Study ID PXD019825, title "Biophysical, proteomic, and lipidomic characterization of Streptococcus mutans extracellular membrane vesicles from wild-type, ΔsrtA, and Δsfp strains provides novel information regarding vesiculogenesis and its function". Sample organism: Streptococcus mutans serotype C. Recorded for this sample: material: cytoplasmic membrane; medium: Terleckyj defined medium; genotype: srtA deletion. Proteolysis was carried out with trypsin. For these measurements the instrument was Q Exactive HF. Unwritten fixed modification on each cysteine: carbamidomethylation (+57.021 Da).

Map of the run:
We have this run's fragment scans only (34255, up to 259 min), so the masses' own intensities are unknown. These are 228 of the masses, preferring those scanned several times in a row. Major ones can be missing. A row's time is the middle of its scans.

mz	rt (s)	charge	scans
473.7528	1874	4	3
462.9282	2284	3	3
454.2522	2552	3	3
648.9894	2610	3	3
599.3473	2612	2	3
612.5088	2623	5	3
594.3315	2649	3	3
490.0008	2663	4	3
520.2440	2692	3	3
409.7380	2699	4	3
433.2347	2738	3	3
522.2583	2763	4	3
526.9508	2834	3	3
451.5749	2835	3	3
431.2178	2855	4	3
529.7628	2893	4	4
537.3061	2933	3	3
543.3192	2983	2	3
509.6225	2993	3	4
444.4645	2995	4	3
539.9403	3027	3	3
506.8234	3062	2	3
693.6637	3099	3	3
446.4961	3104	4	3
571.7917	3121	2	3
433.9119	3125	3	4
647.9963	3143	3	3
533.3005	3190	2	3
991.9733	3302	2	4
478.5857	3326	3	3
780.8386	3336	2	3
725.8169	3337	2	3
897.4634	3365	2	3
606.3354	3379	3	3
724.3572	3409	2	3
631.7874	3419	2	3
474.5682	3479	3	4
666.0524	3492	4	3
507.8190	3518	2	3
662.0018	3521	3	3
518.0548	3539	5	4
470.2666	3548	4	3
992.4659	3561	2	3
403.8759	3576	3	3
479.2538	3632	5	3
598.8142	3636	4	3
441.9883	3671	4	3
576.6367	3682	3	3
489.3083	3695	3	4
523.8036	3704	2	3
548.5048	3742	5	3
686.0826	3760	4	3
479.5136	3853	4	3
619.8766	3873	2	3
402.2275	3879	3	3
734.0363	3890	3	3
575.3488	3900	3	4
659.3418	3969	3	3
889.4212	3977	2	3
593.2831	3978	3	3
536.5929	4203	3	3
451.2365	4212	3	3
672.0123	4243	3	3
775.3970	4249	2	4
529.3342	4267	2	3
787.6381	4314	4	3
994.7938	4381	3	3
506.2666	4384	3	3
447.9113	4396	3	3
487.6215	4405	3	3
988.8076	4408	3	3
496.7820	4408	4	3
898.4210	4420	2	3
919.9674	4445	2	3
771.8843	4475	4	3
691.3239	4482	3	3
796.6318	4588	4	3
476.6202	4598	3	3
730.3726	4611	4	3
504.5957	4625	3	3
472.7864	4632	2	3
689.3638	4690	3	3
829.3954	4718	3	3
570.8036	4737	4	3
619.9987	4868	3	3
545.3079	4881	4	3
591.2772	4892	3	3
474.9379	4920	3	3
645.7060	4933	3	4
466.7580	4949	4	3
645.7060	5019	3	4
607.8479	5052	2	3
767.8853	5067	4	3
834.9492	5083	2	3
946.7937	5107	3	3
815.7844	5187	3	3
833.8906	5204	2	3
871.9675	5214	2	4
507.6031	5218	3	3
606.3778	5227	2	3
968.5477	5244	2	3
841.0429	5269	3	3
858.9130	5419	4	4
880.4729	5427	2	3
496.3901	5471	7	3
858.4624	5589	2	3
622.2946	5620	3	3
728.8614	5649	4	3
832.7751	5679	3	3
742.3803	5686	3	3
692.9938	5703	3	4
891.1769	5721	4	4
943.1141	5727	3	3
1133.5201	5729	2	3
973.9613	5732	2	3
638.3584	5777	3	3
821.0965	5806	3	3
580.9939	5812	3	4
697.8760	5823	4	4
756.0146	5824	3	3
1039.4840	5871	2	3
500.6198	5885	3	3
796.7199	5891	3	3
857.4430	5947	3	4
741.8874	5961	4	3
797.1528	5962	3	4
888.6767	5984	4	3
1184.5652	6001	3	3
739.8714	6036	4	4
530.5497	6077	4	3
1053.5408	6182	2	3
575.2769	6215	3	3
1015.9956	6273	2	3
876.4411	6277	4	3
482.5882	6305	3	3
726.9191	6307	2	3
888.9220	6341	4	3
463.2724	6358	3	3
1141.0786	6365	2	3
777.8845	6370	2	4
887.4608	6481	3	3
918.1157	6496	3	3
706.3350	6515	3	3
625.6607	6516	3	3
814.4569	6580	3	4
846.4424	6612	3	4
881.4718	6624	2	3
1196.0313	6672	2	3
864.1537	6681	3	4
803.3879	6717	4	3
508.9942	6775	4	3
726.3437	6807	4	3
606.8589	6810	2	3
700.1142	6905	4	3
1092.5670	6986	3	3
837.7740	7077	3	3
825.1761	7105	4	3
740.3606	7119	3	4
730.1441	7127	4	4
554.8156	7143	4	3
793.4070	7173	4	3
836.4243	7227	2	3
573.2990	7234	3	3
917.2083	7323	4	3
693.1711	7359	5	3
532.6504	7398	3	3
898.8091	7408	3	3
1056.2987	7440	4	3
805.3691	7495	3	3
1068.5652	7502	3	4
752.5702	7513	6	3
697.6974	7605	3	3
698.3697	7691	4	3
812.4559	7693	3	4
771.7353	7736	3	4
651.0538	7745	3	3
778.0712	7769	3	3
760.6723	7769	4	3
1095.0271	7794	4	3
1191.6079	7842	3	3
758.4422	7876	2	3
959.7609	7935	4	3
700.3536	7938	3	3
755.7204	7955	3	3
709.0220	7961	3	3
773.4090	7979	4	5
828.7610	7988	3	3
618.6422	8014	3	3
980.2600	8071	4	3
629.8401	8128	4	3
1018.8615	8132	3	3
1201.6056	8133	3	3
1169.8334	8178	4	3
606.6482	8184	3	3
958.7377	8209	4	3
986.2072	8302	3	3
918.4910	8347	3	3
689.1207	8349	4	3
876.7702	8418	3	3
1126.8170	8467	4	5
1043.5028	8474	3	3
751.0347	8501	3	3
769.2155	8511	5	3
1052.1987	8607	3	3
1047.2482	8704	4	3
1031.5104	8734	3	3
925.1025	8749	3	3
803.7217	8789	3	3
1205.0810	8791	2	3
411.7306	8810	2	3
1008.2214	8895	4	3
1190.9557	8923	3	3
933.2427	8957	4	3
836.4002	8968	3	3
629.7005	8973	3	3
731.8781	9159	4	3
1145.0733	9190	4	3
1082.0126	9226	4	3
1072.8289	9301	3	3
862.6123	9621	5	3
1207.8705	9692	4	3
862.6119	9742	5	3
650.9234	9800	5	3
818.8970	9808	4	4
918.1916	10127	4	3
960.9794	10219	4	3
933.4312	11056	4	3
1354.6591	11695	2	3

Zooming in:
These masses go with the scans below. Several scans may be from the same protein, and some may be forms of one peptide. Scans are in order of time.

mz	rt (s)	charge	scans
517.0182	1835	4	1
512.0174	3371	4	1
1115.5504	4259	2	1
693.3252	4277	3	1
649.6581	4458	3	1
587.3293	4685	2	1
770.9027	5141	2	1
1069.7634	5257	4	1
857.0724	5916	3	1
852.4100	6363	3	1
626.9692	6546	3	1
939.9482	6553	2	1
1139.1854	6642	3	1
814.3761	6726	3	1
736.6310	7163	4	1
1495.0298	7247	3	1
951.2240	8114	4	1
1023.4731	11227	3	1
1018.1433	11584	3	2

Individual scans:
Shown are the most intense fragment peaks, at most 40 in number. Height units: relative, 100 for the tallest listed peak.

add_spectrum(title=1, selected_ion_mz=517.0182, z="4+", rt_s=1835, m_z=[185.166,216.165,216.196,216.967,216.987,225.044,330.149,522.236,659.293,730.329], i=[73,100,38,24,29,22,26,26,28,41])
Assignments: {"522.236": "y5", "659.293": "y6 +H", "330.149": "y6^2", "730.329": "y7 +A", "185.166": "a2"}
Interpretation: LVEIAHQTGATTIAHGCTGK
Confidence in the match: low
Protein: Argininosuccinate synthase (argG, Q8CWZ0), if the peptide is right

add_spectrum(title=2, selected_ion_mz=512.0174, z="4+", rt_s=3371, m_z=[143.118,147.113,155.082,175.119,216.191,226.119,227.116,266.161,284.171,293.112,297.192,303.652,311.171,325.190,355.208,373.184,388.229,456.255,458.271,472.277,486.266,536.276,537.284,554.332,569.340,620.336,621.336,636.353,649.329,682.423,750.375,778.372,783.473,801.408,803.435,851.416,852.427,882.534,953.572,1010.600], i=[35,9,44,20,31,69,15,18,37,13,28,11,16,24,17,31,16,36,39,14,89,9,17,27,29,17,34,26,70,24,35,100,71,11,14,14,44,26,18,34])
Assignments: {"147.113": "y1 +K", "284.171": "y2 +H", "355.208": "y3 +A", "456.255": "y4 +T", "569.340": "y5 +L", "682.423": "y6 +L", "783.473": "y7 +T", "882.534": "y8 +V", "953.572": "y9 +A", "1010.600": "y10 +G", "554.332": "y11^2 +P", "373.184": "b3 +SRE", "486.266": "b4 +I", "649.329": "b5 +Y", "778.372": "b6 +E", "266.161": "y2-H2O", "227.116": "b2-NH3", "458.271": "a4", "621.336": "a5", "750.375": "a6", "155.082": "internal PG", "226.119": "internal PGA", "293.112": "internal YE"}
Interpretation: SREIYECPGAVTLLTAHK
Confidence in the match: high
Protein: Argininosuccinate synthase (argG, Q8CWZ0)

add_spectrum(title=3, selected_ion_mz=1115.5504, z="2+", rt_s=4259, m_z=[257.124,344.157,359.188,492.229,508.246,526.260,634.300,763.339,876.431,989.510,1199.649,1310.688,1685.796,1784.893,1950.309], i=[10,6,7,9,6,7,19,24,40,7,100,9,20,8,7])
Assignments: {"492.229": "y4", "634.300": "y6 +AA", "763.339": "y7 +E", "876.431": "y8 +I", "989.510": "y9 +I", "1199.649": "y11 +PL", "1685.796": "y15", "1784.893": "y16 +V", "257.124": "b3 +AGQ", "344.157": "b4 +S", "359.188": "y3-H2O", "1310.688": "y12-NH3", "526.260": "b6-H2O"}
Interpretation: AGQSTVDDQQPLIIEAADETK as its M+1 isotope
Confidence in the match: high
Protein: DivIVA domain-containing protein (IGS65_005155, A0AAX1K0I7)

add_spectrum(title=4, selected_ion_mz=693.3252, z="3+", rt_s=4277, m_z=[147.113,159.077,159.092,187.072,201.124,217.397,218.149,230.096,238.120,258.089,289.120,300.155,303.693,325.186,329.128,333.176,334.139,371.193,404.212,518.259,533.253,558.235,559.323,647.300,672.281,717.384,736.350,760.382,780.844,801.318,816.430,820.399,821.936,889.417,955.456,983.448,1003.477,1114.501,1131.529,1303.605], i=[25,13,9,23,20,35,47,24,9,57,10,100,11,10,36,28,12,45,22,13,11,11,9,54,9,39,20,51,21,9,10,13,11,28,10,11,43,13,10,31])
Assignments: {"147.113": "y1 +K", "218.149": "y2 +A", "333.176": "y3 +D", "404.212": "y4 +A", "533.253": "y5 +E", "647.300": "y6 +N", "760.382": "y7 +L", "889.417": "y8 +E", "1003.477": "y9 +N", "1131.529": "y10 +Q", "1303.605": "y12 +AT", "780.844": "y14^2 +PC", "187.072": "b2 +AD", "300.155": "b3 +L", "371.193": "b4 +A", "518.259": "b5 +F", "201.124": "y2-NH3", "1114.501": "y10-NH3", "159.077": "a2", "230.096": "internal PC-CO", "258.089": "internal PC", "329.128": "internal PCA", "558.235": "internal PCATQ"}
Interpretation: ADLAFPCATQNELNEADAK
Confidence in the match: fairly high
Protein: Glutamate dehydrogenase (gdhA, A0AAX1K488)

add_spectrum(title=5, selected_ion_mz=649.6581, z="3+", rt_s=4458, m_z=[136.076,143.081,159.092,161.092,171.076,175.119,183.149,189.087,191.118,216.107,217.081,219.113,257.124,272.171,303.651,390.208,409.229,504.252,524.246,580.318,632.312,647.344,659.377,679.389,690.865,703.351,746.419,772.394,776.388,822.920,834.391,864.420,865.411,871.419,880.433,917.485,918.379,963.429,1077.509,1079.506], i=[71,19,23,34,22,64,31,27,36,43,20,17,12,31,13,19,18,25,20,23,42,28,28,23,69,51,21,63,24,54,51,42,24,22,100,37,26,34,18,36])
Assignments: {"175.119": "y1 +R", "390.208": "y3 +SQ", "504.252": "y4 +N", "632.312": "y5 +Q", "703.351": "y6 +A", "834.391": "y7 +M", "963.429": "y8 +E", "143.081": "b2 +AA", "257.124": "b3 +N", "524.246": "b7-NH3"}
Interpretation: AANAGGVAVSALEMAQNSQR as its M+2 isotope
Confidence in the match: fairly high
Protein: Glutamate dehydrogenase (gdhA, A0AAX1K488)

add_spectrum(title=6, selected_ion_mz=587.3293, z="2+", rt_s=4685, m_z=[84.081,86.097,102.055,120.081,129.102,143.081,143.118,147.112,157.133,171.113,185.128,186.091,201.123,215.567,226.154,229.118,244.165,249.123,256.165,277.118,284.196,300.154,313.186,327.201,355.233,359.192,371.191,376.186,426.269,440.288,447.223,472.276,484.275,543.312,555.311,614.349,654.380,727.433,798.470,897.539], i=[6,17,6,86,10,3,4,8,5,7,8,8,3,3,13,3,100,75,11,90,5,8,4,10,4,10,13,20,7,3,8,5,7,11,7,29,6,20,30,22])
Assignments: {"147.112": "y1 +K", "244.165": "y2 +P", "359.192": "y3 +D", "472.276": "y4 +L", "543.312": "y5 +A", "614.349": "y6 +A", "727.433": "y7 +I", "798.470": "y8 +A", "897.539": "y9 +V", "277.118": "b2 +FE", "376.186": "b3 +V", "447.223": "b4 +A", "129.102": "y1-H2O", "226.154": "y2-H2O", "249.123": "a2", "143.081": "internal AA", "143.118": "internal VA-CO", "157.133": "internal AI-CO", "171.113": "internal VA", "185.128": "internal AI", "201.123": "internal EV-CO", "229.118": "internal EV", "256.165": "internal AIA", "284.196": "internal VAI", "300.154": "internal EVA", "327.201": "internal AIAA", "355.233": "internal VAIA", "371.191": "internal AALD", "84.081": "imm K-NH3", "86.097": "imm L/I", "102.055": "imm E", "120.081": "imm F"}
Interpretation: FEVAIAALDPK
Confidence in the match: high
Protein: Argininosuccinate synthase (argG, Q8CWZ0)

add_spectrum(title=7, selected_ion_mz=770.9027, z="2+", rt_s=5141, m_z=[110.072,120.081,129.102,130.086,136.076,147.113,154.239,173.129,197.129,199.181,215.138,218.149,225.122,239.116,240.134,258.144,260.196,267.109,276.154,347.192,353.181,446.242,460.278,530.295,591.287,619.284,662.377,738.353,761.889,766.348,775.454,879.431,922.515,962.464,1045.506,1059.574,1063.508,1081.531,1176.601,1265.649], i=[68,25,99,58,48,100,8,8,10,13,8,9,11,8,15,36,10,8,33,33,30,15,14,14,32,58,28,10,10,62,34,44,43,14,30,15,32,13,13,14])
Assignments: {"147.113": "y1 +K", "276.154": "y2 +E", "347.192": "y3 +A", "460.278": "y4 +L", "662.377": "y6 +TT", "775.454": "y7 +L", "922.515": "y8 +F", "1059.574": "y9 +H", "530.295": "y9^2", "225.122": "b2 +(pyro)-QL", "353.181": "b3 +Q", "619.284": "b5 +EH", "766.348": "b6 +F", "879.431": "b7 +L", "1081.531": "b9 +TT", "1265.649": "b11 +LA", "129.102": "y1-H2O", "130.086": "y1-NH3", "258.144": "y2-H2O", "962.464": "b8-H2O", "1063.508": "b9-H2O", "1176.601": "b10-H2O", "197.129": "a2", "591.287": "a5", "738.353": "a6", "761.889": "p-H2O^2", "215.138": "internal LT", "239.116": "internal EH-CO", "267.109": "internal EH", "110.072": "imm H", "120.081": "imm F"}
Interpretation: (pyro)-QLQEHFLTTLAEK
Confidence in the match: high
Protein: Esterase family protein (IGS65_001445, A0AAX1K348)

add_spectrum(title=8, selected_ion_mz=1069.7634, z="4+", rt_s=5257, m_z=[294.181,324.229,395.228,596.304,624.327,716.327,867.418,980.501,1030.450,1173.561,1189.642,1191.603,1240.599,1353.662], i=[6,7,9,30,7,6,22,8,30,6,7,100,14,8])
Assignments: {"294.181": "y2 +FK", "395.228": "y3 +T", "624.327": "y5 +TQ", "867.418": "y7 +NE", "980.501": "y8 +L", "1191.603": "y10 +PN", "596.304": "y10^2", "1030.450": "b10", "1353.662": "b13 +PLI", "324.229": "internal PLI"}
Interpretation: AGQSTVDDQQPLIIEAADETKVNESADEQPNLNETQTFK as its M+2 isotope
Confidence in the match: low
Protein: DivIVA domain-containing protein (IGS65_005155, A0AAX1K0I7), if the peptide is right

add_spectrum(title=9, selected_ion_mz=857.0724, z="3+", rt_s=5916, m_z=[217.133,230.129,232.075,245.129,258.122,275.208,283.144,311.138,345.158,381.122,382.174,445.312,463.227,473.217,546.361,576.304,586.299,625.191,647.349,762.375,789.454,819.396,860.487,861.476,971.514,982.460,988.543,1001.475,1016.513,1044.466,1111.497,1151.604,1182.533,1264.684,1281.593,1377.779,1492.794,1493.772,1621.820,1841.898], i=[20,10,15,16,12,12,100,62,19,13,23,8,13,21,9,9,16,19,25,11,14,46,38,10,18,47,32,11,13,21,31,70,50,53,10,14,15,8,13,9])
Assignments: {"275.208": "y2 +KK", "445.312": "y4 +AV", "546.361": "y5 +T", "789.454": "y7 +NE", "860.487": "y8 +A", "988.543": "y9 +Q", "1151.604": "y10 +Y", "576.304": "y10^2", "1264.684": "y11 +L", "1377.779": "y12 +I", "1492.794": "y13 +D", "1621.820": "y14 +E", "1841.898": "y16 +GY", "1001.475": "y17^2 +C", "311.138": "b2 +FY", "382.174": "b3 +A", "971.514": "y9-NH3", "283.144": "a2", "230.129": "internal AW-CO", "258.122": "internal AW", "381.122": "internal CGY"}
Interpretation: FYAWCGYEDILYQANETAVKK
Confidence in the match: high
Protein: Esterase family protein (IGS65_001445, A0AAX1K348)

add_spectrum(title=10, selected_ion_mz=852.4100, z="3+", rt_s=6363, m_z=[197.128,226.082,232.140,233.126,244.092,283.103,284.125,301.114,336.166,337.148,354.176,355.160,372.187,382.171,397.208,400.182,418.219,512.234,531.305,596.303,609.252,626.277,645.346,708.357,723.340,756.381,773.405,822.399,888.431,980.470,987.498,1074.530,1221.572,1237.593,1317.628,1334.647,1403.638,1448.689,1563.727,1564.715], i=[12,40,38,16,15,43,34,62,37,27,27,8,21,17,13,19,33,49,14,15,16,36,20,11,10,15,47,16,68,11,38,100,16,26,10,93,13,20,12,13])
Assignments: {"232.140": "y2 +GR", "418.219": "y3 +W", "531.305": "y4 +L", "645.346": "y5 +N", "773.405": "y6 +Q", "888.431": "y7 +D", "987.498": "y8 +V", "1074.530": "y9 +S", "1237.593": "y10 +Y", "1334.647": "y11 +P", "1448.689": "y12 +N", "1563.727": "y13 +D", "980.470": "y17^2", "244.092": "b2 +EN", "301.114": "b3 +G", "400.182": "b4 +V", "596.303": "b6 +PV", "1221.572": "b12", "756.381": "y6-NH3", "1317.628": "y11-NH3", "226.082": "b2-H2O", "283.103": "b3-H2O", "382.171": "b4-H2O", "372.187": "a4", "197.128": "internal VP", "284.125": "internal PAD", "397.208": "internal PADL", "512.234": "internal PADLD", "626.277": "internal PADLDN"}
Interpretation: ENGVPVPADLDNPYSVDQNLWGR
Confidence in the match: high
Protein: Argininosuccinate synthase (argG, Q8CWZ0)

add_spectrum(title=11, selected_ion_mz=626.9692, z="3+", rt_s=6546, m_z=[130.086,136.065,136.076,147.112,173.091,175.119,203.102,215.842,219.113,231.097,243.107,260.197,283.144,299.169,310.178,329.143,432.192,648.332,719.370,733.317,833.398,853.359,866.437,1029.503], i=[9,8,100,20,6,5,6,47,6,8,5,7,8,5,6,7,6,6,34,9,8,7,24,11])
Assignments: {"147.112": "y1 +K", "260.197": "y2 +L", "648.332": "y5 +EQM", "719.370": "y6 +A", "866.437": "y7 +F", "1029.503": "y8 +Y", "231.097": "b2 +TE", "130.086": "y1-NH3", "733.317": "b8-H2O", "203.102": "a2", "173.091": "internal AT", "219.113": "internal FA", "329.143": "internal AEQ", "136.076": "imm Y"}
Interpretation: TEATGYGAVYFAEQMLK
Confidence in the match: fairly high
Protein: Glutamate dehydrogenase (gdhA, A0AAX1K488)

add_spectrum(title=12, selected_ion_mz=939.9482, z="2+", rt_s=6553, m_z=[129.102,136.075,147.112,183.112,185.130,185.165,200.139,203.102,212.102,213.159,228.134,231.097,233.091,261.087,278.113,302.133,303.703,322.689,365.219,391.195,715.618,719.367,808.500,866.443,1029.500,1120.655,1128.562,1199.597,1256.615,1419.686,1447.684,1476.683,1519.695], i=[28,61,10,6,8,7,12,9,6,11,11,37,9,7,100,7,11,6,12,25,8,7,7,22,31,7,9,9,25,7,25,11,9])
Same neutral mass as scan 11, at another charge and at about the same time. Recurring here: scan 11's b2, y1, y6, y7 and y8.
Assignments: {"147.112": "y1 +K", "719.367": "y6", "866.443": "y7 +F", "1029.500": "y8 +Y", "1128.562": "y9 +V", "1199.597": "y10 +A", "1256.615": "y11 +G", "1419.686": "y12 +Y", "1476.683": "y13 +G", "231.097": "b2 +TE", "302.133": "b3 +A", "129.102": "y1-H2O", "203.102": "a2", "228.134": "internal GAV", "278.113": "internal GYG", "391.195": "internal YGAV", "136.075": "imm Y"}
Interpretation: TEATGYGAVYFAEQMLK
Confidence in the match: high
Protein: Glutamate dehydrogenase (gdhA, A0AAX1K488)

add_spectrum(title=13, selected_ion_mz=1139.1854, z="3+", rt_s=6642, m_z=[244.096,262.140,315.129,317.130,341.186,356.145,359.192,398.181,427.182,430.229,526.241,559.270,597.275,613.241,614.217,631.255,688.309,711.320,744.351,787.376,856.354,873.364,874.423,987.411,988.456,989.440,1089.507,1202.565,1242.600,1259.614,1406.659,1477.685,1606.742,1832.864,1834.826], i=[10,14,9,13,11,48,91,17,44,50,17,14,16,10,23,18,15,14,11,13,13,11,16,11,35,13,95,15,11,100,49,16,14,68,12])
Assignments: {"262.140": "y2 +DK", "359.192": "y3 +P", "430.229": "y4 +A", "559.270": "y5 +E", "688.309": "y6 +E", "787.376": "y7 +V", "874.423": "y8 +S", "988.456": "y9 +N", "1089.507": "y10 +T", "1259.614": "y12 +GI", "1406.659": "y13 +F", "1606.742": "y15 +EA", "1832.864": "y17 +PE", "315.129": "b3 +ANE", "631.255": "b6 +CGV", "873.364": "b8 +LE", "987.411": "b9 +N", "341.186": "y3-H2O", "1242.600": "y12-NH3", "613.241": "b6-H2O", "614.217": "b6-NH3", "856.354": "b8-NH3", "317.130": "internal CGV", "356.145": "internal PEE", "398.181": "internal NPW", "427.182": "internal APEE", "526.241": "internal PWNQ", "597.275": "internal PWNQA"}
Interpretation: ANECGVLENPWNQAPEEAFGITNSVEEAPDK
Confidence in the match: high
Protein: Argininosuccinate synthase (argG, Q8CWZ0)

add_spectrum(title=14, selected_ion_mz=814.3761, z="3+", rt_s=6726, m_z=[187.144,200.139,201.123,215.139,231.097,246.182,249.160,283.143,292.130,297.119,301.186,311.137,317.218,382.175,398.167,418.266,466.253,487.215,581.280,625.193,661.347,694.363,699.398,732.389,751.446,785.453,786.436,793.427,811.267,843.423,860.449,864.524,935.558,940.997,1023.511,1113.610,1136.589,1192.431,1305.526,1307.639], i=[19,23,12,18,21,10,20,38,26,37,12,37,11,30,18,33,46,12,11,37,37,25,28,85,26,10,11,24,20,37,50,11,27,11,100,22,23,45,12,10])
Against scan 9, the neutral mass is about 128.09 Da lighter. The peaks in common include scan 9's b2 and b3. Moved by the same mass: scan 9's y4 to 317.218 (y3 here), y5 to 418.266 (y4 here), y8 to 732.389 (y7 here), y9 to 860.449 (y8 here), y10 to 1023.511 (y9 here).
Assignments: {"246.182": "y2 +VK", "317.218": "y3 +A", "418.266": "y4 +T", "661.347": "y6 +NE", "732.389": "y7 +A", "860.449": "y8 +Q", "1023.511": "y9 +Y", "1136.589": "y10 +L", "311.137": "b2 +FY", "382.175": "b3 +A", "1192.431": "b9", "1305.526": "b10 +I", "201.123": "y4-NH3^2", "843.423": "y8-NH3", "283.143": "a2", "231.097": "internal ET", "292.130": "internal YQ"}
Interpretation: FYAWCGYEDILYQANETAVK
Confidence in the match: high
Protein: Esterase family protein (IGS65_001445, A0AAX1K348)

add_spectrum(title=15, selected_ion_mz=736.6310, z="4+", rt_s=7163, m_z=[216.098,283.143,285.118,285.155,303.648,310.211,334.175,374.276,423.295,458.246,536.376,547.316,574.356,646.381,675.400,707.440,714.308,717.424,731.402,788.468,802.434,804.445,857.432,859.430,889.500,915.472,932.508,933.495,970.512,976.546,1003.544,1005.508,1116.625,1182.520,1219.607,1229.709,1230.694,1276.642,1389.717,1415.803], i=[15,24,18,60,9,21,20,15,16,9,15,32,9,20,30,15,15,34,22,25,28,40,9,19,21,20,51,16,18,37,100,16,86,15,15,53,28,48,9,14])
Assignments: {"374.276": "y3 +KVK", "574.356": "y5 +AE", "675.400": "y6 +T", "804.445": "y7 +E", "932.508": "y8 +Q", "1003.544": "y9 +A", "1116.625": "y10 +L", "1229.709": "y11 +I", "1415.803": "y13 +SV", "334.175": "b3 +LGY", "915.472": "y8-NH3", "458.246": "y8-NH3^2", "1182.520": "b10-H2O", "216.098": "internal SQ"}
Interpretation: LGYFDEMKESLSQSVILAQETAEKVK
Confidence in the match: fairly high
Protein: DivIVA domain-containing protein (IGS65_005155, A0AAX1K0I7)

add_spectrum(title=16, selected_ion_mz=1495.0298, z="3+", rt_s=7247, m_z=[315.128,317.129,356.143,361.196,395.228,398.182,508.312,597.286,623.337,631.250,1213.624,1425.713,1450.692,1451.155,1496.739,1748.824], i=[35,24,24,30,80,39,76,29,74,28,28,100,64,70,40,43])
Assignments: {"395.228": "y3 +TFK", "508.312": "y4 +I", "623.337": "y5 +D", "1213.624": "y10", "1425.713": "y12 +PD", "1496.739": "y13 +A", "1450.692": "y26^2", "1748.824": "y31^2", "315.128": "b3 +ANE", "631.250": "b6 +CGV", "317.129": "internal CGV", "356.143": "internal PEE", "398.182": "internal NPW"}
Interpretation: ANECGVLENPWNQAPEEAFGITN(deam)SVEEAPDKAEYVDITFK
Confidence in the match: medium
Protein: Argininosuccinate synthase (argG, Q8CWZ0), if the peptide is right

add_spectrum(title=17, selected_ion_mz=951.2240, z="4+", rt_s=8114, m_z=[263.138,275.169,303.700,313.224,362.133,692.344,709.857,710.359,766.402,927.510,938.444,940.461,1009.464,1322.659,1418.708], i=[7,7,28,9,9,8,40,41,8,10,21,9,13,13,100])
Assignments: {"275.169": "y2 +QK", "938.444": "y7", "1009.464": "y8 +A", "1418.708": "y12", "709.857": "y12^2", "766.402": "y13^2 +L", "940.461": "b17^2", "263.138": "internal YV", "710.359": "y12^2 M+1"}
Interpretation: VGAIESYVLDIKDEFAEEYVLPALQAHAYYEQK
Confidence in the match: low
Protein: Argininosuccinate synthase (argG, Q8CWZ0), if the peptide is right

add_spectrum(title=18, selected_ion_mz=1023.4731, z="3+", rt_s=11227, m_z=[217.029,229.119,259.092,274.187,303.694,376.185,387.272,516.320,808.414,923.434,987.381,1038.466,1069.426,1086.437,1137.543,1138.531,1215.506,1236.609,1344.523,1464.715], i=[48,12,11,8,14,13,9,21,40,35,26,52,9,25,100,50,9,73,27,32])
Assignments: {"274.187": "y2 +VR", "387.272": "y3 +L", "516.320": "y4 +E", "808.414": "y6 +YE", "923.434": "y7 +D", "1038.466": "y8 +D", "1137.543": "y9 +V", "1236.609": "y10 +V", "1464.715": "y12 +DI", "987.381": "b8", "1086.437": "b9 +V", "1215.506": "b10 +E", "1344.523": "b11 +E", "1069.426": "b9-NH3", "229.119": "internal EV", "259.092": "internal EE", "376.185": "internal FLD"}
Interpretation: M(ox)FGYNTQEVEEFLDIVVDDYEELVR
Confidence in the match: high
Protein: DivIVA domain-containing protein (IGS65_005155, A0AAX1K0I7)

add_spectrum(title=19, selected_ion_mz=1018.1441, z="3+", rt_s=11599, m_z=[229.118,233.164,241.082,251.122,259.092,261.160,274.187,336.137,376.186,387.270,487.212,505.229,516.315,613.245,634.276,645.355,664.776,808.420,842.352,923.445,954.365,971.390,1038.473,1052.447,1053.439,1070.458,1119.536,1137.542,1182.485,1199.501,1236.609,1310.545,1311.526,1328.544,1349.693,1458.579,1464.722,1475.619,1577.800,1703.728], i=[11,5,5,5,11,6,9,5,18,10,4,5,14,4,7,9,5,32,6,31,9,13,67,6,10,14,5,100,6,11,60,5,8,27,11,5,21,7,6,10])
Relative to scan 18, the neutral mass is about 15.99 Da lighter. Shared peaks include scan 18's y3, y4, y6, y7, y8, y9, y10 and y12. Shifted by that mass: scan 18's b8 to 971.390, b9 to 1070.458, b10 to 1199.501, b11 to 1328.544.
Assignments: {"274.187": "y2 +VR", "387.270": "y3 +L", "516.315": "y4 +E", "645.355": "y5 +E", "808.420": "y6 +Y", "923.445": "y7 +D", "1038.473": "y8 +D", "1137.542": "y9 +V", "1236.609": "y10 +V", "1349.693": "y11 +I", "1464.722": "y12 +D", "1577.800": "y13 +L", "336.137": "b3 +MFG", "613.245": "b5 +YN", "842.352": "b7 +TQ", "971.390": "b8 +E", "1070.458": "b9 +V", "1199.501": "b10 +E", "1328.544": "b11 +E", "1475.619": "b12 +F", "1703.728": "b14 +LD", "1119.536": "y9-H2O", "954.365": "b8-NH3", "1052.447": "b9-H2O", "1053.439": "b9-NH3", "1182.485": "b10-NH3", "1310.545": "b11-H2O", "1311.526": "b11-NH3", "1458.579": "b12-NH3", "251.122": "a2", "229.118": "internal EV", "233.164": "internal FL-CO", "241.082": "internal EE-H2O", "259.092": "internal EE", "261.160": "internal FL", "376.186": "internal FLD", "505.229": "internal VEEF"}
Interpretation: MFGYNTQEVEEFLDIVVDDYEELVR
Confidence in the match: high
Protein: DivIVA domain-containing protein (IGS65_005155, A0AAX1K0I7)

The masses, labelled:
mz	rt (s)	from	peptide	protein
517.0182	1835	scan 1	LVEIAHQTGATTIAHGCTGK (uncertain)	argG, if the peptide is right
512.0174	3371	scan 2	SREIYECPGAVTLLTAHK	argG
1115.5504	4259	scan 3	AGQSTVDDQQPLIIEAADETK as its M+1 isotope	DivIVA domain-containing protein (A0AAX1K0I7)
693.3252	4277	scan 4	ADLAFPCATQNELNEADAK	gdhA
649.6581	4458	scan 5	AANAGGVAVSALEMAQNSQR as its M+2 isotope	gdhA
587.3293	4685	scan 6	FEVAIAALDPK	argG
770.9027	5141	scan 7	(pyro)-QLQEHFLTTLAEK	Esterase family protein (A0AAX1K348)
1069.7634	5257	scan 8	AGQSTVDDQQPLIIEAADETKVNESADEQPNLNETQTFK as its M+2 isotope (uncertain)	DivIVA domain-containing protein (A0AAX1K0I7), if the peptide is right
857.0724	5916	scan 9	FYAWCGYEDILYQANETAVKK	Esterase family protein (A0AAX1K348)
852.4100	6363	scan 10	ENGVPVPADLDNPYSVDQNLWGR	argG
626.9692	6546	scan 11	TEATGYGAVYFAEQMLK	gdhA
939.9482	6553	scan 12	TEATGYGAVYFAEQMLK	gdhA
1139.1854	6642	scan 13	ANECGVLENPWNQAPEEAFGITNSVEEAPDK	argG
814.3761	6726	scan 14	FYAWCGYEDILYQANETAVK	Esterase family protein (A0AAX1K348)
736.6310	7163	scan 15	LGYFDEMKESLSQSVILAQETAEKVK	DivIVA domain-containing protein (A0AAX1K0I7)
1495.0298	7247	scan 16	ANECGVLENPWNQAPEEAFGITN(deam)SVEEAPDKAEYVDITFK (uncertain)	argG, if the peptide is right
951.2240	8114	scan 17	VGAIESYVLDIKDEFAEEYVLPALQAHAYYEQK (uncertain)	argG, if the peptide is right
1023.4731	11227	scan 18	M(ox)FGYNTQEVEEFLDIVVDDYEELVR	DivIVA domain-containing protein (A0AAX1K0I7)
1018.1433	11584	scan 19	MFGYNTQEVEEFLDIVVDDYEELVR	DivIVA domain-containing protein (A0AAX1K0I7)

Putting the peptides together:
- Scans 2, 6, 10 and 13: 4 peptides of Argininosuccinate synthase (argG, Q8CWZ0). These scans cover residues 126-136, 159-212 and 266-283 of its 396 residues. Scans 1, 16 and 17 may belong here too.
- Scans 3, 15, 18 and 19: 3 peptides of DivIVA domain-containing protein (IGS65_005155, A0AAX1K0I7). These scans cover residues 17-41, 57-82 and 228-248 of its 271 residues. Scan 8 may belong here too.
- Scans 4, 5, 11 and 12: 3 peptides of Glutamate dehydrogenase (gdhA, A0AAX1K488). These scans cover residues 209-225, 316-334 and 372-391 of its 449 residues.
- Scans 7, 9 and 14: 3 peptides of Esterase family protein (IGS65_001445, A0AAX1K348). These scans cover residues 180-192 and 199-219 of its 263 residues.